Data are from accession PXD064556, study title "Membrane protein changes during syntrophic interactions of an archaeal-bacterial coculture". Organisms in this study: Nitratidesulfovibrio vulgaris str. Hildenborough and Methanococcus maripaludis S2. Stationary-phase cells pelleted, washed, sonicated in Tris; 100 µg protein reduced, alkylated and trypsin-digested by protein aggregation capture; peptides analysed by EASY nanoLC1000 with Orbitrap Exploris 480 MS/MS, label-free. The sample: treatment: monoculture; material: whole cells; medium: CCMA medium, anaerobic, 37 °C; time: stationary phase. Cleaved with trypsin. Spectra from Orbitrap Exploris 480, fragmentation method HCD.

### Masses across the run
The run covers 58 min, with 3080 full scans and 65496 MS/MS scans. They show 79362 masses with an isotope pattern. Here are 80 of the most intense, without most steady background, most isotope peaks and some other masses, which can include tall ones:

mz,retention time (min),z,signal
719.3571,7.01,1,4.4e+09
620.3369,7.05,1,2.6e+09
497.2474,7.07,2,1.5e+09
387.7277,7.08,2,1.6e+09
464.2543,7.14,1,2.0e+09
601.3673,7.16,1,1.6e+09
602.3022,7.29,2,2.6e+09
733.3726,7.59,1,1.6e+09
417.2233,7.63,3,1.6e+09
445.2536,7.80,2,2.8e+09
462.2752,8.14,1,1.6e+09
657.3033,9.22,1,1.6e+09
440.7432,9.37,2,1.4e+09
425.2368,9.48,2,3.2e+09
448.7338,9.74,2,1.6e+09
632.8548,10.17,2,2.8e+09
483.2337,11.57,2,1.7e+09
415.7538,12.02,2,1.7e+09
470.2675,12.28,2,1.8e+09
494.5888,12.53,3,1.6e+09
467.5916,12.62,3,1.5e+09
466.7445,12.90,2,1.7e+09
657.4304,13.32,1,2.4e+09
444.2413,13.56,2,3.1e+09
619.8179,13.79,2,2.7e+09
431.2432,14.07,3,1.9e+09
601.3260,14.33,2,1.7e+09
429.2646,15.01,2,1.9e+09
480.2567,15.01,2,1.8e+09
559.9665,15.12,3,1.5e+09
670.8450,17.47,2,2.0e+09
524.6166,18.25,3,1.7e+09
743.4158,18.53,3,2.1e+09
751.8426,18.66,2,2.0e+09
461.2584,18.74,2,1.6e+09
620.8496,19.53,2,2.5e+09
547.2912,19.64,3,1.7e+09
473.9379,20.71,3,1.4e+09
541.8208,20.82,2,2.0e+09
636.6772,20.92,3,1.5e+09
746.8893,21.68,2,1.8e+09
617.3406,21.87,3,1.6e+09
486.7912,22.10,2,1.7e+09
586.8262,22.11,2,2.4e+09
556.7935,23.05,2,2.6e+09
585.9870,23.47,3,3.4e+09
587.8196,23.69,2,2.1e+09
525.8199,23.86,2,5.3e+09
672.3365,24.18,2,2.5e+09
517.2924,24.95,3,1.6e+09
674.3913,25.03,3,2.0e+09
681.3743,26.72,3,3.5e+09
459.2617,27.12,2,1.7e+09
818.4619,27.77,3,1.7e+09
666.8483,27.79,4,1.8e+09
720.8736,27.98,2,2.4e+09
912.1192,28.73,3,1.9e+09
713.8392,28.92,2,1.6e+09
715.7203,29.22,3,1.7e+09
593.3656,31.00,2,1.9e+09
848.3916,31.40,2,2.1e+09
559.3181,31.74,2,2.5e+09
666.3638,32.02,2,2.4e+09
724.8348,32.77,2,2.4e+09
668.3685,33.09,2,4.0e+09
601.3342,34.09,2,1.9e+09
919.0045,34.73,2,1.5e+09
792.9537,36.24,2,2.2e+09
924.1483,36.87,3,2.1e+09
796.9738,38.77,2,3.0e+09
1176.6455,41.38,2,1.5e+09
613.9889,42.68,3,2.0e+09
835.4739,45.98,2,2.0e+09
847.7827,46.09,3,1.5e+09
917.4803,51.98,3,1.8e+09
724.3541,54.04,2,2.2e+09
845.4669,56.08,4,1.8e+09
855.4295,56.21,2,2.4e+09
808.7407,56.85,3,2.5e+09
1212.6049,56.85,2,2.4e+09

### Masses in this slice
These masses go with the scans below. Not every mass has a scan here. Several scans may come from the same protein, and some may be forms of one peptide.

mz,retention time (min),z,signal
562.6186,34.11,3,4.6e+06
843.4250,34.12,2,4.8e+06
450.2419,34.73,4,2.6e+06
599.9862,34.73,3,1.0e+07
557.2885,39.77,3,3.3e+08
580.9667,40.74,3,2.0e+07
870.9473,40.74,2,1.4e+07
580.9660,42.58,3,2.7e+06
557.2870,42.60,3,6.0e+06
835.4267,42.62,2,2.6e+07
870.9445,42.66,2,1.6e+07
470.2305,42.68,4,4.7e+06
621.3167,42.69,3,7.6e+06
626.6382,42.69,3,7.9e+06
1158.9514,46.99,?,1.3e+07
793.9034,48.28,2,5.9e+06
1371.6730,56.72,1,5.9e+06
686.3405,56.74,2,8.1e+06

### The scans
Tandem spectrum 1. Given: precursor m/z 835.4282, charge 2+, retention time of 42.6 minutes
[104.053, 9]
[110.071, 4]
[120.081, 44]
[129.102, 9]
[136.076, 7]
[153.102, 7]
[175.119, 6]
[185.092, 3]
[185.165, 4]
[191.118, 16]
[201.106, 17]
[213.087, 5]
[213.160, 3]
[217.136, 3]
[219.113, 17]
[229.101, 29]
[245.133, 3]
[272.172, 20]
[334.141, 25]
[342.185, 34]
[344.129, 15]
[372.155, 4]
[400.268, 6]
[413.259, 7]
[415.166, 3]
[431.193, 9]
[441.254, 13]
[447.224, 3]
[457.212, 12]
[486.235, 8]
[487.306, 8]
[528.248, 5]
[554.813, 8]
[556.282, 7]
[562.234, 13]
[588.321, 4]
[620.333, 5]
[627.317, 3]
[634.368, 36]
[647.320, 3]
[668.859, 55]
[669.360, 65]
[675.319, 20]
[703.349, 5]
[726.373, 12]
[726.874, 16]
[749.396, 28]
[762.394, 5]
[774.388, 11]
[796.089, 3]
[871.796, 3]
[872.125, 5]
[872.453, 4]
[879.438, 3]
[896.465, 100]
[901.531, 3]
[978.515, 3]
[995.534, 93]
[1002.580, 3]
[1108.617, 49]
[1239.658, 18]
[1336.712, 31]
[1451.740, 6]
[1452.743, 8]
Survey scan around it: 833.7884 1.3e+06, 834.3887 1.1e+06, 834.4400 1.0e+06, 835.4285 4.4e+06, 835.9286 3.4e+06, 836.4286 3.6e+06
Peak labels: y(1) +R (175.119) | y(2) +P (272.172) | y(3) +K (400.268) | y(5) +FS (634.368) | y(6) +D (749.396) | y(7) +F (896.465) | y(8) +V (995.534) | y(9) +L (1108.617) | y(9)++ (554.813) | y(10) +M (1239.658) | y(10)++ (620.333) | y(11) +P (1336.712) | y(11)++ (668.859) | y(12) +D (1451.740) | y(12)++ (726.373) | b(2) +FA (219.113) | b(3) +D (334.141) | b(4) +P (431.193) | b(5) +M (562.234) | b(6) +L (675.319) | b(7) +V (774.388) | y(7)-NH3 (879.438) | y(8)-NH3 (978.515) | b(2)-H2O (201.106) | a(2) (191.118) | a(6) (647.320) | int(DP-CO) (185.092) | int(LV-CO) (185.165) | int(DP) (213.087) | int(LV) (213.160) | int(ML-CO) (217.136) | int(PM) (229.101) | int(ML) (245.133) | int(PML) (342.185) | int(DPM) (344.129) | int(ADPM) (415.166) | int(PMLV) (441.254) | int(DPML) (457.212) | int(PMLVF) (588.321) | int(PMLVFD) (703.349) | imm M (104.053) | imm F (120.081) | y(11)++ iso1 (669.360) | y(12)++ iso1 (726.874) | y(12) iso1 (1452.743)
Rank 1: FADPMLVFDFSKPR [near certain, 99%]
From: Methyl-coenzyme M reductase subunit alpha (mcrA, Q6LWZ5)

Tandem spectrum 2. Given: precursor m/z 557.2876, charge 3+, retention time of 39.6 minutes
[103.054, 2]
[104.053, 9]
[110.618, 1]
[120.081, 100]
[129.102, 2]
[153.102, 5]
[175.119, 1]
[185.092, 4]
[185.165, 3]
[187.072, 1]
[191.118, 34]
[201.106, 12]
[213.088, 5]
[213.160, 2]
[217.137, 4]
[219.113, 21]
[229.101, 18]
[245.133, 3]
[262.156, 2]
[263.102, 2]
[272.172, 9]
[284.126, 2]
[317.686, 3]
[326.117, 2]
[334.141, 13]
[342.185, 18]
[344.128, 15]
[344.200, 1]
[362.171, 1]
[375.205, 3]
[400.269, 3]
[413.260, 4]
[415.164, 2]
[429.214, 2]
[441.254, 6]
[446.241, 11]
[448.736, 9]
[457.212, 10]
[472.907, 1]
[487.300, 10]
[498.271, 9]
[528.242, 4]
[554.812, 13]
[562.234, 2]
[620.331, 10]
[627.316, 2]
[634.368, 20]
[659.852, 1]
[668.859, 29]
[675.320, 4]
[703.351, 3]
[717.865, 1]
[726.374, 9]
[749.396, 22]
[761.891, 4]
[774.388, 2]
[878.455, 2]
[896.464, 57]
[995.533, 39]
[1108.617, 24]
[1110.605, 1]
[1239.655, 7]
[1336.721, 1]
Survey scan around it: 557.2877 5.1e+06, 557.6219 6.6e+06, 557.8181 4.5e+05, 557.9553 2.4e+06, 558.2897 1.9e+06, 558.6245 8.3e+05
Same neutral mass as scan 1, in a different charge state, but 3 min earlier. The peaks in common include that scan's y(8), y(9), y(9)++, y(10), y(10)++, y(11), y(11)++ and y(12)++.
Peak labels: y(1) +R (175.119) | y(2) +P (272.172) | y(3) +K (400.269) | y(4) +S (487.300) | y(5) +F (634.368) | y(5)++ (317.686) | y(6) +D (749.396) | y(6)++ (375.205) | y(7) +F (896.464) | y(7)++ (448.736) | y(8) +V (995.533) | y(8)++ (498.271) | y(9) +L (1108.617) | y(9)++ (554.812) | y(10) +M (1239.655) | y(10)++ (620.331) | y(11) +P (1336.721) | y(11)++ (668.859) | y(11)+++ (446.241) | y(12)++ +D (726.374) | y(13)++ +A (761.891) | b(2) +FA (219.113) | b(3) +D (334.141) | b(5) +PM (562.234) | b(6) +L (675.320) | b(7) +V (774.388) | y(7)-H2O (878.455) | y(11)-H2O++ (659.852) | y(12)-NH3++ (717.865) | a(2) (191.118) | int(DP-CO) (185.092) | int(LV-CO) (185.165) | int(AD) (187.072) | int(PM-CO) (201.106) | int(DP) (213.088) | int(LV) (213.160) | int(ML-CO) (217.137) | int(PM) (229.101) | int(ML) (245.133) | int(FD) (263.102) | int(ADP) (284.126) | int(PML) (342.185) | int(DPM) (344.128) | int(MLV) (344.200) | int(VFD) (362.171) | int(ADPM) (415.164) | int(PMLV) (441.254) | int(DPML) (457.212) | int(PMLVFD) (703.351) | imm M (104.053) | imm F (120.081)
Rank 1: FADPMLVFDFSKPR [near certain, 99%]
From: Methyl-coenzyme M reductase subunit alpha (mcrA, Q6LWZ5)

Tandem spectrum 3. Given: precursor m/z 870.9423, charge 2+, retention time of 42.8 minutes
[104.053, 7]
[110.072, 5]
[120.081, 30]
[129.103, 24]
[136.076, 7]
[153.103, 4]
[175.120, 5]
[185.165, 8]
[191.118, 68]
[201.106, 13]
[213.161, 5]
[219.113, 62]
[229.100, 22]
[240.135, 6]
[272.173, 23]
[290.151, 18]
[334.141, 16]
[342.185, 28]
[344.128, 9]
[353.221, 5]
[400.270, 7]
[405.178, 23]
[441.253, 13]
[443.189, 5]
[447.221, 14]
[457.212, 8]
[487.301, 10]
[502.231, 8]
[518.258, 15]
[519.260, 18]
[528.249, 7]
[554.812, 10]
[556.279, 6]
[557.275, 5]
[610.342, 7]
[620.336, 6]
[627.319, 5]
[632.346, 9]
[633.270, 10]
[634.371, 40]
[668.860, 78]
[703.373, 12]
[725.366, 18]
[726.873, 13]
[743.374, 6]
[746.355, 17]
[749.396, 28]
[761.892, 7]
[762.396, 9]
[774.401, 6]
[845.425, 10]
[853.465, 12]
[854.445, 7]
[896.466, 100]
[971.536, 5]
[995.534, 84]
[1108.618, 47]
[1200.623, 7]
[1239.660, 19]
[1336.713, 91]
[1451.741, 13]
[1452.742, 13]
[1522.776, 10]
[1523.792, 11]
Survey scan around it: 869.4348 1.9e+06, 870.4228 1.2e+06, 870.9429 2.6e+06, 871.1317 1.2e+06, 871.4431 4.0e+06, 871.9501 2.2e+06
Relative to scan 1, this peptide measures about 71.03 Da heavier. Recurring here: that scan's y(8), y(9), y(9)++, y(10), y(10)++, y(11), y(11)++ and y(12). Shifted by that mass: scan 1's b(3) to 405.178 (b(4) here), b(4) to 502.231 (b(5) here), b(5) to 633.270 (b(6) here), b(6) to 746.355 (b(7) here), b(7) to 845.425 (b(8) here).
Peak labels: y(1) +R (175.120) | y(2) +P (272.173) | y(3) +K (400.270) | y(4) +S (487.301) | y(5) +F (634.371) | y(6) +D (749.396) | y(7) +F (896.466) | y(8) +V (995.534) | y(9) +L (1108.618) | y(9)++ (554.812) | y(10) +M (1239.660) | y(10)++ (620.336) | y(11) +P (1336.713) | y(11)++ (668.860) | y(12) +D (1451.741) | y(13) +A (1522.776) | y(13)++ (761.892) | b(2) +AF (219.113) | b(3) +A (290.151) | b(4) +D (405.178) | b(5) +P (502.231) | b(6) +M (633.270) | b(7) +L (746.355) | b(8) +V (845.425) | a(2) (191.118) | int(LV-CO) (185.165) | int(PM-CO) (201.106) | int(LV) (213.161) | int(PM) (229.100) | int(FAD) (334.141) | int(PML) (342.185) | int(DPM) (344.128) | int(PMLV) (441.253) | int(DPML) (457.212) | imm M (104.053) | imm F (120.081) | y(13)++ iso1 (762.396) | y(12) iso1 (1452.742) | y(13) iso1 (1523.792)
Rank 1: AFADPMLVFDFSKPR [near certain, 99%]
From: Methyl-coenzyme M reductase subunit alpha (mcrA, Q6LWZ5)

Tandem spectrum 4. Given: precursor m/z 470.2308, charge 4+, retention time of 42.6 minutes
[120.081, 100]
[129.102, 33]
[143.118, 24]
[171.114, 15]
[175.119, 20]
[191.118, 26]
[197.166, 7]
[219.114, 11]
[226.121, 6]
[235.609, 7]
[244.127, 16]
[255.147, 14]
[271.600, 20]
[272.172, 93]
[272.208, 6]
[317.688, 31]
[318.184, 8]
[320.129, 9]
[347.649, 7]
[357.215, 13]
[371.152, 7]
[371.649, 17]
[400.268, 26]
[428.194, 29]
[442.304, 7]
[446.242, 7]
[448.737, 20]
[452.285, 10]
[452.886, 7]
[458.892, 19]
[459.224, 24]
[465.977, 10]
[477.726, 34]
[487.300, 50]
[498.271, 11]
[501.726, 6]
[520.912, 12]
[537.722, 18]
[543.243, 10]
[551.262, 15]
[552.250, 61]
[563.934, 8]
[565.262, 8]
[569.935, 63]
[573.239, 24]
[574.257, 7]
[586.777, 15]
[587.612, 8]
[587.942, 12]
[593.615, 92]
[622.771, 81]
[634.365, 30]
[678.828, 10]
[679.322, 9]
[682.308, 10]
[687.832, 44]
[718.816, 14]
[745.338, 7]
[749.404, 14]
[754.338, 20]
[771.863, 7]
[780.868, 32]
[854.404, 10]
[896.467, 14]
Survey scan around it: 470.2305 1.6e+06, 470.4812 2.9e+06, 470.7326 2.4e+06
Against scan 3, the neutral mass is about 137.02 Da heavier. The two peak together, so the shorter may have broken off the longer in the ion source. Shared peaks include that scan's y(1), y(2), y(3), y(4), y(5), y(6) and y(7).
Peak labels: y(1) +R (175.119) | y(2) +P (272.172) | y(3) +K (400.268) | y(4) +S (487.300) | y(5) +F (634.365) | y(5)++ (317.688) | y(6) +D (749.404) | y(7) +F (896.467) | y(7)++ (448.737) | y(8)++ +V (498.271) | y(11)+++ +PML (446.242) | y(12)++ +D[Cation:Ca] (745.338) | y(13)++ +A (780.868) | y(13)+++ (520.912) | y(14)++ +F (854.404) | y(14)+++ (569.935) | y(15)+++ +A (593.615) | b(2) +VA (171.114) | b(3) +F (318.184) | y(2)-NH3 (255.147) | y(13)-H2O++ (771.863) | a(2) (143.118) | parent-NH3++++ (465.977) | int(AF-CO) (191.118) | int(AF) (219.114) | imm F (120.081)
Rank 1: VAFADPMLVFDFSKPR with a calcium ion in place of two protons (+37.947 Da); the site is not settled [very likely, 90%]
From: Methyl-coenzyme M reductase subunit alpha (mcrA, Q6LWZ5)

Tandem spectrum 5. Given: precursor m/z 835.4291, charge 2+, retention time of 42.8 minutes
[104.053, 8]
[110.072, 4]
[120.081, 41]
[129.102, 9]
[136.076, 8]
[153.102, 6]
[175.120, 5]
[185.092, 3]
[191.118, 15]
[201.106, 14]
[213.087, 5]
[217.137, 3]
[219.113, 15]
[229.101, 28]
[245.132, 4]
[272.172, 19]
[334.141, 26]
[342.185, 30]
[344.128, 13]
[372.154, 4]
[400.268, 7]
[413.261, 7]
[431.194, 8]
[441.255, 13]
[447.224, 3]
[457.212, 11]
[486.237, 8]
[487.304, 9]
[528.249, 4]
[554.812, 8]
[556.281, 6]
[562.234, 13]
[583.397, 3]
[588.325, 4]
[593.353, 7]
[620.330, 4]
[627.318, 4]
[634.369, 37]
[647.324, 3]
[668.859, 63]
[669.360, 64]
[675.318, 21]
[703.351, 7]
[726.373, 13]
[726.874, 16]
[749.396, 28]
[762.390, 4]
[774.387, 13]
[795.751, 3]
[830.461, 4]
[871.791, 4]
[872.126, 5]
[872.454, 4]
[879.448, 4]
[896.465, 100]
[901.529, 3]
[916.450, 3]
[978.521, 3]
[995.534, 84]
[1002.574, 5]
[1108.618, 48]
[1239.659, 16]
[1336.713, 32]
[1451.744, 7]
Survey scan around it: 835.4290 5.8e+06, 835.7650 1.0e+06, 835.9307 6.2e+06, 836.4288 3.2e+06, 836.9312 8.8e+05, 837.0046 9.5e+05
Same precursor as scan 1 and at about the same time. Recurring here: scan 1's y(9), y(9)++, y(10), y(10)++, y(11), y(11)++, y(12) and y(12)++.
Peak labels: y(1) +R (175.120) | y(2) +P (272.172) | y(3) +K (400.268) | y(4) +S (487.304) | y(5) +F (634.369) | y(6) +D (749.396) | y(7) +F (896.465) | y(8) +V (995.534) | y(9) +L (1108.618) | y(9)++ (554.812) | y(10) +M (1239.659) | y(10)++ (620.330) | y(11) +P (1336.713) | y(11)++ (668.859) | y(12) +D (1451.744) | y(12)++ (726.373) | b(2) +FA (219.113) | b(3) +D (334.141) | b(4) +P (431.194) | b(5) +M (562.234) | b(6) +L (675.318) | b(7) +V (774.387) | b(2)-H2O (201.106) | a(2) (191.118) | a(6) (647.324) | int(DP-CO) (185.092) | int(DP) (213.087) | int(ML-CO) (217.137) | int(PM) (229.101) | int(ML) (245.132) | int(PML) (342.185) | int(DPM) (344.128) | int(PMLV) (441.255) | int(DPML) (457.212) | int(PMLVF) (588.325) | int(PMLVFD) (703.351) | imm M (104.053) | imm F (120.081) | y(11)++ iso1 (669.360) | y(12)++ iso1 (726.874)
Rank 1: FADPMLVFDFSKPR [near certain, 99%]
From: Methyl-coenzyme M reductase subunit alpha (mcrA, Q6LWZ5)

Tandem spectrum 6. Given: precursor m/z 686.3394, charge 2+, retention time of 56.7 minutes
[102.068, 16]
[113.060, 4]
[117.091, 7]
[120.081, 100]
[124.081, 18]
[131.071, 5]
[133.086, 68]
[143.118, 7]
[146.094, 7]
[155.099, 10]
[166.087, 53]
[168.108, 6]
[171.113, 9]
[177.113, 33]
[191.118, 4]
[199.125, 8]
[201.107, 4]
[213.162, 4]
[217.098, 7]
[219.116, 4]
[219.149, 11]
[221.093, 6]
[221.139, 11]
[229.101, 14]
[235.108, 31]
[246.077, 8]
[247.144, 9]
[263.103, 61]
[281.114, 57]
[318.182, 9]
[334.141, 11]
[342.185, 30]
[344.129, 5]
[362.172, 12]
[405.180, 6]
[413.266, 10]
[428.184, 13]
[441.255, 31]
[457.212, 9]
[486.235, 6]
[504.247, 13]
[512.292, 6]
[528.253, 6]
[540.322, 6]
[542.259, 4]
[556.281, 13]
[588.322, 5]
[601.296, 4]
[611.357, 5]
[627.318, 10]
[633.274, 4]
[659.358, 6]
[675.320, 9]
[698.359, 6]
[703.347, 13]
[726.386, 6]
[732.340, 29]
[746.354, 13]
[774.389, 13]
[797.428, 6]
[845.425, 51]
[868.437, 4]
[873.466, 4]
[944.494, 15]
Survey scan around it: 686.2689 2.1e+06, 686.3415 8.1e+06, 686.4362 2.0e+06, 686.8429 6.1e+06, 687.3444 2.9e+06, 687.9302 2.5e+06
Peak labels: y(1) +F (166.087) | y(2) +D (281.114) | y(3) +F (428.184) | y(7) (868.437) | b(2) +VA (171.113) | b(3) +F (318.182) | b(5) +AD (504.247) | b(6) +P (601.296) | b(7) +M (732.340) | b(8) +L (845.425) | b(9) +V (944.494) | y(2)-H2O (263.103) | b(5)-H2O (486.235) | a(2) (143.118) | int(AF-CO) (191.118) | int(PM-CO) (201.107) | int(LV) (213.162) | int(AF) (219.116) | int(VF-CO) (219.149) | int(PM) (229.101) | int(VF) (247.144) | int(FAD) (334.141) | int(PML) (342.185) | int(DPM) (344.129) | int(VFD) (362.172) | int(AFAD) (405.180) | int(PMLV) (441.255) | int(DPML) (457.212) | int(PMLVF) (588.322) | int(PMLVFD) (703.347) | imm F (120.081)
Rank 1: VAFADPMLVFDF [near certain, 99%]
From: Methyl-coenzyme M reductase subunit alpha (mcrA, Q6LWZ5)

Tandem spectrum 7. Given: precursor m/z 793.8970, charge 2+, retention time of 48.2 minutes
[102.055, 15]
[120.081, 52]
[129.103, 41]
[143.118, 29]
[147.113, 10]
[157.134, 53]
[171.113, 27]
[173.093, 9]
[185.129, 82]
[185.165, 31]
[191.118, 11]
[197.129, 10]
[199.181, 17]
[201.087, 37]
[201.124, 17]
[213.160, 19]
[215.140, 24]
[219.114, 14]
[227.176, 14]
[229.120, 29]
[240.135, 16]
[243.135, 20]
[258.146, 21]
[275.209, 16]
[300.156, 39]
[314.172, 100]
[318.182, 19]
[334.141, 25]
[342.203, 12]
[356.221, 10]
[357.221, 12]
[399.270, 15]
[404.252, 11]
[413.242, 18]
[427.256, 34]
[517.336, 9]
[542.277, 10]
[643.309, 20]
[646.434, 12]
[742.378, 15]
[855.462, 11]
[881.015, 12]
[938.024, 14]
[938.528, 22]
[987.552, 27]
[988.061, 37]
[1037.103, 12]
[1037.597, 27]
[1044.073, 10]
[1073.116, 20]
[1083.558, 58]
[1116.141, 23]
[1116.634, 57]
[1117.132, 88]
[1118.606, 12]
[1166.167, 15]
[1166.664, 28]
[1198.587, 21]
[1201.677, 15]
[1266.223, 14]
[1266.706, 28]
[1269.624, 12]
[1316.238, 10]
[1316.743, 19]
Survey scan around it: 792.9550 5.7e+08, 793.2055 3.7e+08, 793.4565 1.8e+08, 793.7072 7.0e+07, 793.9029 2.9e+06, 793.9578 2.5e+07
Compared with scan 6, this peptide measures about 215.12 Da heavier. The peaks in common include that scan's b(2) and b(3). Shifted by that mass: scan 6's y(3) to 643.309 (y(5) here), y(7) to 1083.558 (y(9) here).
Peak labels: y(1) +K (147.113) | y(5) (643.309) | y(6) +V (742.378) | y(7) +L (855.462) | y(9) +PM (1083.558) | y(9)++ (542.277) | y(10) +D (1198.587) | y(11) +A (1269.624) | b(2) +VA (171.113) | b(3) +F (318.182) | y(1)-H2O (129.103) | a(2) (143.118) | imm F (120.081)
Rank 1: VAFADPMLVFDFSK [very likely, 90%]
From: Methyl-coenzyme M reductase subunit alpha (mcrA, Q6LWZ5)

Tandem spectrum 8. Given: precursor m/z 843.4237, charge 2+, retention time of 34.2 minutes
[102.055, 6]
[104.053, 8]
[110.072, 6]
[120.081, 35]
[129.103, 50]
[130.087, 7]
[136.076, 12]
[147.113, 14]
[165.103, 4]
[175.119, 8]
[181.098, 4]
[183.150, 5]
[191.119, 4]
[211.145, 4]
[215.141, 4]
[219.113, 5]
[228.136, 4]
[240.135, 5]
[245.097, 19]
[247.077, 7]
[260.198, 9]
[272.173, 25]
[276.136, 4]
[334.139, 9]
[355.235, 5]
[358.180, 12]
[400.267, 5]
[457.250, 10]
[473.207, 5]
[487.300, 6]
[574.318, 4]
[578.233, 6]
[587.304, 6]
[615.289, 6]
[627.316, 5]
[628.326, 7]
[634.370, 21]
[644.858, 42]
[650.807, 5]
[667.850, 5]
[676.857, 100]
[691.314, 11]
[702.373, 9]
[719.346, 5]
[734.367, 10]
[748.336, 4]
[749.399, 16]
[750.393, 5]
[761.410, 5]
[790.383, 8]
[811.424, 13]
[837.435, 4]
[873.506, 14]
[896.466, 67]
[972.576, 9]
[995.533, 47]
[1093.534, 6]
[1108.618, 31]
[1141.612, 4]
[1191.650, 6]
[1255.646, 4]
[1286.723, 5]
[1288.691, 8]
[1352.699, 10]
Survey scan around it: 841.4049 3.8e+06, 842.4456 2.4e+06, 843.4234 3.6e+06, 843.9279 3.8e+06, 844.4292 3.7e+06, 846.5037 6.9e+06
Against scan 5, the neutral mass is about 15.99 Da heavier. The peaks in common include that scan's y(2), y(3), y(4), y(5), y(6), y(7), y(8) and y(9). Shifted by that mass, divided by the ion's charge: that scan's b(5) to 578.233, b(6) to 691.314, b(7) to 790.383, y(10) to 1255.646, y(10)++ to 628.326.
Peak labels: y(1) +R (175.119) | y(2) +P (272.173) | y(3) +K (400.267) | y(4) +S (487.300) | y(5) +F (634.370) | y(6) +D (749.399) | y(7) +F (896.466) | y(8) +V (995.533) | y(9) +L (1108.618) | y(10) +M[Oxidation] (1255.646) | y(10)++ (628.326) | y(11) +P (1352.699) | y(11)++ (676.857) | y(12)++ +D (734.367) | b(2) +FA (219.113) | b(3) +D (334.139) | b(5) +PM[Oxidation] (578.233) | b(6) +L (691.314) | b(7) +V (790.383) | y(10)-CH4SO (1191.650) | y(11)-CH4SO++ (644.858) | y(11)-H2O++ (667.850) | y(12)-CH4SO++ (702.373) | b(6)-CH4SO (627.316) | a(2) (191.119) | parent-CH4SO++ (811.424) | int(PM[Oxidation]) (245.097) | int(PM[Oxidation]L) (358.180) | int(PM[Oxidation]LV) (457.250) | int(DPM[Oxidation]L) (473.207) | int(PM[Oxidation]LVFD) (719.346) | imm M (104.053) | imm F (120.081)
Rank 1: FADPM[Oxidation]LVFDFSKPR [near certain, 99%]
From: Methyl-coenzyme M reductase subunit alpha (mcrA, Q6LWZ5)

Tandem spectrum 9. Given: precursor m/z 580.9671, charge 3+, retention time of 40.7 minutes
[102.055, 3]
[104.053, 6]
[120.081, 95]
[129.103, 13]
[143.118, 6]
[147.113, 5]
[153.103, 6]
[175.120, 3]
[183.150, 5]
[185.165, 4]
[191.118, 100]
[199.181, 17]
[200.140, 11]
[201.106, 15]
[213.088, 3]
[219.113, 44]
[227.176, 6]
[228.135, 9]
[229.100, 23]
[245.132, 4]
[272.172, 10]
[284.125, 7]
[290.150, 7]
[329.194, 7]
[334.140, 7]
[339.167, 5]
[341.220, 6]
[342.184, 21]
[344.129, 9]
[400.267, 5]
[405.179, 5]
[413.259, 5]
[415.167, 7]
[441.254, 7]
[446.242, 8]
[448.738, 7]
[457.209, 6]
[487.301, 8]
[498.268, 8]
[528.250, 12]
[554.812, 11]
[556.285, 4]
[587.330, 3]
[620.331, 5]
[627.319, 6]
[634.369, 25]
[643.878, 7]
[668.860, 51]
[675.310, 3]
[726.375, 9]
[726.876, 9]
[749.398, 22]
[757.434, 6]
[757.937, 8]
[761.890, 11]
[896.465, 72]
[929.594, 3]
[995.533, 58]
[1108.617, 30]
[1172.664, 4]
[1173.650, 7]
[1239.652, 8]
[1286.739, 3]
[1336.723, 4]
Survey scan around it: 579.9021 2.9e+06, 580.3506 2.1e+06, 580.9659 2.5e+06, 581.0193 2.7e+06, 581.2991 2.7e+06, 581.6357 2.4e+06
Same neutral mass as scan 3, in a different charge state, but 2 min earlier. Shared peaks include scan 3's y(8), y(9), y(9)++, y(10), y(10)++, y(11), y(11)++ and y(13)++.
Peak labels: y(1) +R (175.120) | y(2) +P (272.172) | y(3) +K (400.267) | y(4) +S (487.301) | y(5) +F (634.369) | y(6) +D (749.398) | y(7) +F (896.465) | y(7)++ (448.738) | y(8) +V (995.533) | y(8)++ (498.268) | y(9) +L (1108.617) | y(9)++ (554.812) | y(10) +M (1239.652) | y(10)++ (620.331) | y(11) +P (1336.723) | y(11)++ (668.860) | y(12)++ +D (726.375) | y(13)++ +A (761.890) | b(2) +AF (219.113) | b(3) +A (290.150) | b(4) +D (405.179) | a(2) (191.118) | int(PM-CO) (201.106) | int(DP) (213.088) | int(PM) (229.100) | int(ML) (245.132) | int(ADP) (284.125) | int(FAD) (334.140) | int(PML) (342.184) | int(DPM) (344.129) | int(ADPM) (415.167) | int(PMLV) (441.254) | int(DPML) (457.209) | imm M (104.053) | imm F (120.081) | y(12)++ iso1 (726.876)
Rank 1: AFADPMLVFDFSKPR [near certain, 99%]
From: Methyl-coenzyme M reductase subunit alpha (mcrA, Q6LWZ5)

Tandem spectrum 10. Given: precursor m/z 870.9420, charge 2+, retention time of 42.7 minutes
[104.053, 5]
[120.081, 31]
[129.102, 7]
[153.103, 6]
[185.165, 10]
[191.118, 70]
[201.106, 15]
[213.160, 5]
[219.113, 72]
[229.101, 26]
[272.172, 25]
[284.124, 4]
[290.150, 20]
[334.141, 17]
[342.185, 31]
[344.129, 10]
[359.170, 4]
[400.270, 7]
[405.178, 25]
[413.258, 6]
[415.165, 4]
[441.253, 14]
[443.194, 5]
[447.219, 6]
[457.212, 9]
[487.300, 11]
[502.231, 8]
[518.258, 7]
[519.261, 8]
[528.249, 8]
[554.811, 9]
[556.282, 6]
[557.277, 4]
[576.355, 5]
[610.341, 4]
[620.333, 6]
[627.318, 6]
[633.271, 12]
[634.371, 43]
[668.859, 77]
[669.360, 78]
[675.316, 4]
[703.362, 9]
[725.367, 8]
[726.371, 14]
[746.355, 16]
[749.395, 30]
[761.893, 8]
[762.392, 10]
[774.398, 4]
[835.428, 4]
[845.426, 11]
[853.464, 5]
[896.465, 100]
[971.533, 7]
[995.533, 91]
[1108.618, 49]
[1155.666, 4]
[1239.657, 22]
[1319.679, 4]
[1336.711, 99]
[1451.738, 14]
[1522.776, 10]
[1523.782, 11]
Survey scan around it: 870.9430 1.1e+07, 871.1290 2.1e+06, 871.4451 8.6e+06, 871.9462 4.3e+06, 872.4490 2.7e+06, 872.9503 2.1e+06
Same precursor as scan 3 and at about the same time. The peaks in common include that scan's y(9)++, y(10), y(10)++, y(11), y(11)++, y(12), y(13) and y(13)++.
Peak labels: y(2) +PR (272.172) | y(3) +K (400.270) | y(4) +S (487.300) | y(5) +F (634.371) | y(6) +D (749.395) | y(7) +F (896.465) | y(8) +V (995.533) | y(9) +L (1108.618) | y(9)++ (554.811) | y(10) +M (1239.657) | y(10)++ (620.333) | y(11) +P (1336.711) | y(11)++ (668.859) | y(12) +D (1451.738) | y(12)++ (726.371) | y(13) +A (1522.776) | y(13)++ (761.893) | y(14)++ +F (835.428) | b(2) +AF (219.113) | b(3) +A (290.150) | b(4) +D (405.178) | b(5) +P (502.231) | b(6) +M (633.271) | b(7) +L (746.355) | b(8) +V (845.426) | y(11)-NH3 (1319.679) | b(2)-H2O (201.106) | a(2) (191.118) | int(LV-CO) (185.165) | int(LV) (213.160) | int(PM) (229.101) | int(ADP) (284.124) | int(FAD) (334.141) | int(PML) (342.185) | int(DPM) (344.129) | int(ADPM) (415.165) | int(PMLV) (441.253) | int(DPML) (457.212) | imm M (104.053) | imm F (120.081) | y(11)++ iso1 (669.360) | y(13)++ iso1 (762.392) | y(13) iso1 (1523.782)
Rank 1: AFADPMLVFDFSKPR [near certain, 99%]
From: Methyl-coenzyme M reductase subunit alpha (mcrA, Q6LWZ5)

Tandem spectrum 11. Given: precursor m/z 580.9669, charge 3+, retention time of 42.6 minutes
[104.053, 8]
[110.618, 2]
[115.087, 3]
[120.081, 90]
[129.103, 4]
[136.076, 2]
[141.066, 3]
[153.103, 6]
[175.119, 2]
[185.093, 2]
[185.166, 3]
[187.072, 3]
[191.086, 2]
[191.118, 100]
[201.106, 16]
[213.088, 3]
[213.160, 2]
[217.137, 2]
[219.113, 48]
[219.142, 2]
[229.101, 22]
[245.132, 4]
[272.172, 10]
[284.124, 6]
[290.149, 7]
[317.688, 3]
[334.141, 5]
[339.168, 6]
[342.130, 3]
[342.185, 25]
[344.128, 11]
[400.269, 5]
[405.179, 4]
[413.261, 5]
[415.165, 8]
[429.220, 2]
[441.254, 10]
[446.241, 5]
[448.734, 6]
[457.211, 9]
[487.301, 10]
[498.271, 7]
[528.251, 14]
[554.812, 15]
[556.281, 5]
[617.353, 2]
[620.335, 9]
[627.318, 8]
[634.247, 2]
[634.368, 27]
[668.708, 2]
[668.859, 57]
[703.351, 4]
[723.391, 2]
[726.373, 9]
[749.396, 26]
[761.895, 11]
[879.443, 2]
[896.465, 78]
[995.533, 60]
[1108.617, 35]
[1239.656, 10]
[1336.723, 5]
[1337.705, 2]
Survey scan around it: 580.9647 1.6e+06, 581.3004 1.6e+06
The same precursor as scan 9, but 2 min later. The peaks in common include scan 9's y(9), y(9)++, y(10), y(10)++, y(11), y(11)++, y(12)++ and y(13)++.
Peak labels: y(1) +R (175.119) | y(2) +P (272.172) | y(3) +K (400.269) | y(4) +S (487.301) | y(5) +F (634.368) | y(5)++ (317.688) | y(6) +D (749.396) | y(7) +F (896.465) | y(7)++ (448.734) | y(8) +V (995.533) | y(8)++ (498.271) | y(9) +L (1108.617) | y(9)++ (554.812) | y(10) +M (1239.656) | y(10)++ (620.335) | y(11) +P (1336.723) | y(11)++ (668.859) | y(12)++ +D (726.373) | y(13)++ +A (761.895) | b(2) +AF (219.113) | b(3) +A (290.149) | b(4) +D (405.179) | y(7)-NH3 (879.443) | a(2) (191.118) | int(DP-CO) (185.093) | int(LV-CO) (185.166) | int(AD) (187.072) | int(PM-CO) (201.106) | int(DP) (213.088) | int(LV) (213.160) | int(ML-CO) (217.137) | int(PM) (229.101) | int(ML) (245.132) | int(ADP) (284.124) | int(FAD) (334.141) | int(PML) (342.185) | int(DPM) (344.128) | int(ADPM) (415.165) | int(PMLV) (441.254) | int(DPML) (457.211) | int(PMLVFD) (703.351) | imm M (104.053) | imm F (120.081)
Rank 1: AFADPMLVFDFSKPR [near certain, 99%]
From: Methyl-coenzyme M reductase subunit alpha (mcrA, Q6LWZ5)

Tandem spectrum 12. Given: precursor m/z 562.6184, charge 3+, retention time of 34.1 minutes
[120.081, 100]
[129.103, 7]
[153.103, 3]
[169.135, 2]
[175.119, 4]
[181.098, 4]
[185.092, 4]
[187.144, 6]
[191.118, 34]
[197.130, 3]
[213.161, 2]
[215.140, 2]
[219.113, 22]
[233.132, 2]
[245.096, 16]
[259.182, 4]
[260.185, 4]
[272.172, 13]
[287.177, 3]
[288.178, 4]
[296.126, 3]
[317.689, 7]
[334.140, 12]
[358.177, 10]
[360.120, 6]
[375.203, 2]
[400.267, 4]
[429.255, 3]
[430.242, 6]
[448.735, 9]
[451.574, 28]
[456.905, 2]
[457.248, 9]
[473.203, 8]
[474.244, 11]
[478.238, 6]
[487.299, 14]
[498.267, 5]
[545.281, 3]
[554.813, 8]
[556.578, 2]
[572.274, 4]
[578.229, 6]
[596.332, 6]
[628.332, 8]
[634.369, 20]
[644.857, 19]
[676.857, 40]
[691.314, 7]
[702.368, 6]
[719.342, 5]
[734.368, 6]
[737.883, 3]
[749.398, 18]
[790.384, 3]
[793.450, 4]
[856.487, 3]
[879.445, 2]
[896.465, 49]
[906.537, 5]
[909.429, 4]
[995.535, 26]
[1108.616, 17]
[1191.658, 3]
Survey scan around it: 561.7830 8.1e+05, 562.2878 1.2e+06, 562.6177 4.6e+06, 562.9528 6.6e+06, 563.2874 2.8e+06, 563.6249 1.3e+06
The same neutral mass as scan 8, at another charge and at about the same time. Shared peaks include that scan's y(5), y(6), y(7), y(8), y(9), y(10)++, y(11)++ and y(12)++.
Peak labels: y(1) +R (175.119) | y(2) +P (272.172) | y(3) +K (400.267) | y(4) +S (487.299) | y(5) +F (634.369) | y(5)++ (317.689) | y(6) +D (749.398) | y(6)++ (375.203) | y(7) +F (896.465) | y(7)++ (448.735) | y(8) +V (995.535) | y(8)++ (498.267) | y(9) +L (1108.616) | y(9)++ (554.813) | y(10)++ +M[Oxidation] (628.332) | y(11)++ +P (676.857) | y(11)+++ (451.574) | y(12)++ +D (734.368) | b(2) +FA (219.113) | b(3) +D (334.140) | b(5) +PM[Oxidation] (578.229) | b(6) +L (691.314) | b(7) +V (790.384) | y(7)-NH3 (879.445) | y(10)-CH4SO (1191.658) | y(10)-CH4SO++ (596.332) | y(11)-CH4SO++ (644.857) | y(12)-CH4SO++ (702.368) | a(2) (191.118) | int(LV) (213.161) | int(PM[Oxidation]) (245.096) | int(PM[Oxidation]LV) (457.248) | int(PM[Oxidation]LVFD) (719.342) | imm F (120.081)
Rank 1: FADPM[Oxidation]LVFDFSKPR [near certain, 98%]
From: Methyl-coenzyme M reductase subunit alpha (mcrA, Q6LWZ5)

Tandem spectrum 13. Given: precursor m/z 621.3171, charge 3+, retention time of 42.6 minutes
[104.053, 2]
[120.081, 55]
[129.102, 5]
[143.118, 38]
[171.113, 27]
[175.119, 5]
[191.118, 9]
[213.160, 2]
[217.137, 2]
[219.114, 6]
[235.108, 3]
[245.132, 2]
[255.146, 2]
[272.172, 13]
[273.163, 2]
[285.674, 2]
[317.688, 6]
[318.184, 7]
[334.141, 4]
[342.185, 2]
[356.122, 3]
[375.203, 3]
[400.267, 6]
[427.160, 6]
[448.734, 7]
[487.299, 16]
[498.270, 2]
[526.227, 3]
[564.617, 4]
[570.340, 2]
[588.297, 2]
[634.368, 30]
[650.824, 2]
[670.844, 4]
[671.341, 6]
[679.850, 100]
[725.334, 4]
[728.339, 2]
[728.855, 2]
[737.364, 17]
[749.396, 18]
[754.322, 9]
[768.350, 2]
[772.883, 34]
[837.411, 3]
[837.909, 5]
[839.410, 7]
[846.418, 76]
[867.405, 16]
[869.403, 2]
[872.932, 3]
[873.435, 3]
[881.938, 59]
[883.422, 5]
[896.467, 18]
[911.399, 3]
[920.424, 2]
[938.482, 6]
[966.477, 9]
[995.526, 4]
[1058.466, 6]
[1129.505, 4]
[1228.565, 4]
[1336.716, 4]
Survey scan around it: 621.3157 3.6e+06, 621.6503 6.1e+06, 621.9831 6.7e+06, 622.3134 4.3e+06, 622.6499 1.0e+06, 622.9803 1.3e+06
Relative to scan 4, the neutral mass is about 15.96 Da lighter. The peaks in common include that scan's y(3), y(4), y(5), y(5)++, y(6), y(7), y(7)++ and y(8)++. Moved by the same mass, divided by the ion's charge: that scan's y(12)++ to 737.364, y(13)++ to 772.883, y(14)++ to 846.418, y(14)+++ to 564.617.
Peak labels: y(1) +R (175.119) | y(2) +P (272.172) | y(3) +K (400.267) | y(4) +S (487.299) | y(5) +F (634.368) | y(5)++ (317.688) | y(6) +D (749.396) | y(6)++ (375.203) | y(7) +F (896.467) | y(7)++ (448.734) | y(8) +V (995.526) | y(8)++ (498.270) | y(11) +PML (1336.716) | y(12)++ +D[Cation:Na] (737.364) | y(13)++ +A (772.883) | y(14)++ +F (846.418) | y(14)+++ (564.617) | y(15)++ +A (881.938) | b(2) +VA (171.113) | b(3) +F (318.184) | b(5) +AD[Cation:Na] (526.227) | b(7) +PM (754.322) | b(8) +L (867.405) | b(9) +V (966.477) | b(11) +FD (1228.565) | y(2)-NH3 (255.146) | y(12)-NH3++ (728.855) | y(14)-H2O++ (837.411) | y(14)-NH3++ (837.909) | y(15)-H2O++ (872.932) | a(2) (143.118) | a(8) (839.410) | a(9) (938.482) | int(AF-CO) (191.118) | int(LV) (213.160) | int(ML-CO) (217.137) | int(AF) (219.114) | int(FS) (235.108) | int(ML) (245.132) | int(PML) (342.185) | int(FAD[Cation:Na]) (356.122) | int(AFAD[Cation:Na]) (427.160) | imm M (104.053) | imm F (120.081) | y(15)-H2O++ iso1 (873.435)
Rank 1: VAFADPMLVFDFSKPR with a sodium ion in place of a proton (+21.982 Da); the site is not settled [very likely, 90%]
From: Methyl-coenzyme M reductase subunit alpha (mcrA, Q6LWZ5)

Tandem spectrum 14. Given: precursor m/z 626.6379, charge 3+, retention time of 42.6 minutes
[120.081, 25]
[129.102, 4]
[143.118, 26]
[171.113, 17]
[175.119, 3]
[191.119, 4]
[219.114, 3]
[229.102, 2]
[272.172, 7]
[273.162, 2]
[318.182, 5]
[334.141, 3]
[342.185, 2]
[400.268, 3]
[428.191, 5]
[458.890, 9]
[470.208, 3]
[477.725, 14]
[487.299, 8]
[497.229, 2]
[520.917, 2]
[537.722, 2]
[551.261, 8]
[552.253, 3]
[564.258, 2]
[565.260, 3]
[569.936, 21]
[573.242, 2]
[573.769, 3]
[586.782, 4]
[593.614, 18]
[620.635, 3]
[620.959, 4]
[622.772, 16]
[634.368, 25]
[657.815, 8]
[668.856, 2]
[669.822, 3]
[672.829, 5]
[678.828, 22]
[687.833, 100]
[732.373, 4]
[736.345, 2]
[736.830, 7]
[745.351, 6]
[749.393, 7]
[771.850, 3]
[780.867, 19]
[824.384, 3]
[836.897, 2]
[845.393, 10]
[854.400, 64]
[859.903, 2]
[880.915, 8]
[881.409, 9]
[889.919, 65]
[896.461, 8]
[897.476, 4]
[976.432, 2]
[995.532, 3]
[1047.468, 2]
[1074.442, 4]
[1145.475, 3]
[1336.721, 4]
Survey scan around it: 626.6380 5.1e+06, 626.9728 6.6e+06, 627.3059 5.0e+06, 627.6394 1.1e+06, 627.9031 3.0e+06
The same neutral mass as scan 4, at another charge and at about the same time. The peaks in common include that scan's y(5), y(6), y(7), y(12)++, y(13)++, y(14)++, y(14)+++ and y(15)+++.
Peak labels: y(1) +R (175.119) | y(2) +P (272.172) | y(3) +K (400.268) | y(4) +S (487.299) | y(5) +F (634.368) | y(6) +D (749.393) | y(7) +F (896.461) | y(8) +V (995.532) | y(11) +PML (1336.721) | y(11)++ (668.856) | y(12)++ +D[Cation:Ca] (745.351) | y(13)++ +A (780.867) | y(14)++ +F (854.400) | y(14)+++ (569.936) | y(15)++ +A (889.919) | y(15)+++ (593.614) | b(2) +VA (171.113) | b(3) +F (318.182) | y(6)-NH3 (732.373) | y(12)-H2O++ (736.345) | y(12)-NH3++ (736.830) | y(14)-H2O++ (845.393) | y(15)-H2O++ (880.915) | y(15)-NH3++ (881.409) | a(2) (143.118) | parent-H2O+++ (620.635) | parent-NH3+++ (620.959) | int(AF-CO) (191.119) | int(AF) (219.114) | int(PM) (229.102) | int(PML) (342.185) | imm F (120.081)
Rank 1: VAFADPMLVFDFSKPR, carrying a calcium ion in place of two protons (+37.947 Da) at an undetermined site [very likely, 90%]
From: Methyl-coenzyme M reductase subunit alpha (mcrA, Q6LWZ5)

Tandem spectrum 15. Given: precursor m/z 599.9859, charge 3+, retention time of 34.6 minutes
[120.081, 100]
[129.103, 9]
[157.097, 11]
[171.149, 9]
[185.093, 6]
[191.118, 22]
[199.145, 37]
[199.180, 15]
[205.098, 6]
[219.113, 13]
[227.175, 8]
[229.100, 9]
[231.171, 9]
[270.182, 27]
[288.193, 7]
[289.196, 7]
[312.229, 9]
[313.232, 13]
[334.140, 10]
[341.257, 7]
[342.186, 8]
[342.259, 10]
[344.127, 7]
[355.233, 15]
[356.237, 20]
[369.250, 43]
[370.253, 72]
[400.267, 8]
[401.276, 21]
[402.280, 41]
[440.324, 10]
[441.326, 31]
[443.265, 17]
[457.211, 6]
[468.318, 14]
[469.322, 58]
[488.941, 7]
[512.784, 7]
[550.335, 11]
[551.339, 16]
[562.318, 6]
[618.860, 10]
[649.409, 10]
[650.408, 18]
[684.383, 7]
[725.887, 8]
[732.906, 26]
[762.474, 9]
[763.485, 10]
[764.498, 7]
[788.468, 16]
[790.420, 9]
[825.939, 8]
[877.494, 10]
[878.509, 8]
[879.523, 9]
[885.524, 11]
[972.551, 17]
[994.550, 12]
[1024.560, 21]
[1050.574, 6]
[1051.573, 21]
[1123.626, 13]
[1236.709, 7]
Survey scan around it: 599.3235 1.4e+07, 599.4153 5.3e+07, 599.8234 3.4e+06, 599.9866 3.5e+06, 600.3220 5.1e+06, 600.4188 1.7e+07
Compared with scan 5, the neutral mass is about 128.09 Da heavier. Recurring here: that scan's b(2) and b(3). Moved by the same mass: scan 5's y(2) to 400.267 (y(3) here), y(6) to 877.494 (y(7) here), y(7) to 1024.560 (y(8) here), y(8) to 1123.626 (y(9) here), y(9) to 1236.709 (y(10) here).
Peak labels: y(3) +PRK (400.267) | y(7) (877.494) | y(8) +F (1024.560) | y(8)++ (512.784) | y(9) +V (1123.626) | y(9)++ (562.318) | y(10) +L (1236.709) | y(10)++ (618.860) | y(11)++ +M (684.383) | y(12)++ +P (732.906) | y(12)+++ (488.941) | y(13)++ +D (790.420) | y(14)++ +A (825.939) | b(2) +FA (219.113) | b(3) +D (334.140) | y(1)-H2O (129.103) | a(2) (191.118) | int(PML) (342.186) | int(DPM) (344.127) | int(DPML) (457.211) | imm F (120.081)
Rank 1: FADPMLVFDFSKPRK [near certain, 99%]
From: Methyl-coenzyme M reductase subunit alpha (mcrA, Q6LWZ5)

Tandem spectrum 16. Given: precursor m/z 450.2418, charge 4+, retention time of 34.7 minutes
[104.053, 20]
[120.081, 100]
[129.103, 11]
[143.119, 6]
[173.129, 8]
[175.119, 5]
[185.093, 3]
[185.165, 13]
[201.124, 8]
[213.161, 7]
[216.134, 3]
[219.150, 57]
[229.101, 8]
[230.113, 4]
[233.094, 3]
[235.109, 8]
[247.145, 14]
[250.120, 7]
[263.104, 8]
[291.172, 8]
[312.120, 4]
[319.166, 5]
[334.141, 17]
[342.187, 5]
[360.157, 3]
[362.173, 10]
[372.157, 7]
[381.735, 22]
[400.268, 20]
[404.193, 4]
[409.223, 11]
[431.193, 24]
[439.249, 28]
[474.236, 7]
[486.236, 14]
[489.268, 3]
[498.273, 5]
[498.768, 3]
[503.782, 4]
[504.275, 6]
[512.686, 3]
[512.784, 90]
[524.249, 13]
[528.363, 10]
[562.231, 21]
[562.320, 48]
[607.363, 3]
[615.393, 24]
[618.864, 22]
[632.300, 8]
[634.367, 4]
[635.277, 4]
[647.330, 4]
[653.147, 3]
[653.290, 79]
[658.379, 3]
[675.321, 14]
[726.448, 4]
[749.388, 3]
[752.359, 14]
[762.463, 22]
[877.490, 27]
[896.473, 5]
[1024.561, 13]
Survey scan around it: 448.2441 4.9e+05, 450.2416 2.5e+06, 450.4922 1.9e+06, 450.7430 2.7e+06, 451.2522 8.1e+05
The same neutral mass as scan 15, in a different charge state and at about the same time. Recurring here: that scan's b(3), y(3), y(7), y(8), y(8)++, y(9)++ and y(10)++.
Peak labels: y(3) +PRK (400.268) | y(4) +K (528.363) | y(5) +S (615.393) | y(6) +F (762.463) | y(6)++ (381.735) | y(7) +D (877.490) | y(7)++ (439.249) | y(8) +F (1024.561) | y(8)++ (512.784) | y(9)++ +V (562.320) | y(10)++ +L (618.864) | b(3) +FAD (334.141) | b(4) +P (431.193) | b(5) +M (562.231) | b(6) +L (675.321) | y(1)-H2O (129.103) | y(8)-H2O++ (503.782) | y(8)-NH3++ (504.275) | int(LV-CO) (185.165) | int(LV) (213.161) | int(SK) (216.134) | int(VF-CO) (219.150) | int(PM) (229.101) | int(FS) (235.109) | int(VF) (247.145) | int(FD) (263.104) | int(PML) (342.187) | int(VFD) (362.173) | imm M (104.053) | imm F (120.081)
Rank 1: FADPMLVFDFSKPRK [near certain, 99%]
From: Methyl-coenzyme M reductase subunit alpha (mcrA, Q6LWZ5)

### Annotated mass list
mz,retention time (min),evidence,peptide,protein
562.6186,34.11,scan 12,FADPM[Oxidation]LVFDFSKPR,mcrA
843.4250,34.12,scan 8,FADPM[Oxidation]LVFDFSKPR,mcrA
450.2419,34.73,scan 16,FADPMLVFDFSKPRK,mcrA
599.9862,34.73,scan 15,FADPMLVFDFSKPRK,mcrA
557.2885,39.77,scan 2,FADPMLVFDFSKPR,mcrA
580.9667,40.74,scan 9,AFADPMLVFDFSKPR,mcrA
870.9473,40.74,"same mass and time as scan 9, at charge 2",AFADPMLVFDFSKPR,mcrA
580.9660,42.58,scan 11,AFADPMLVFDFSKPR,mcrA
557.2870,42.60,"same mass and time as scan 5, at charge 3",FADPMLVFDFSKPR,mcrA
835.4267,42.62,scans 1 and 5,FADPMLVFDFSKPR,mcrA
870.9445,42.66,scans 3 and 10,AFADPMLVFDFSKPR,mcrA
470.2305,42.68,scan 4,"VAFADPMLVFDFSKPR plus a calcium ion in place of two protons (+37.947 Da), site not determined",mcrA
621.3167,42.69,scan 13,"VAFADPMLVFDFSKPR, carrying a sodium ion in place of a proton (+21.982 Da) at an undetermined site",mcrA
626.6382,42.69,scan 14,VAFADPMLVFDFSKPR + a calcium ion in place of two protons (+37.947 Da) (site open),mcrA
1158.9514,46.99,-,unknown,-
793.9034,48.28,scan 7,VAFADPMLVFDFSK,mcrA
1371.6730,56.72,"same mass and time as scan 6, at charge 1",VAFADPMLVFDF,mcrA
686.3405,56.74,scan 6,VAFADPMLVFDF,mcrA

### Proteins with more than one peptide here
- Scans 1, 2, 3, 4, 5, 6, 7, 8, 9, 10, 11, 12, 13, 14, 15 and 16: 6 peptides of Methyl-coenzyme M reductase subunit alpha (mcrA, Q6LWZ5). These scans cover residues 514-530 of its 553 residues.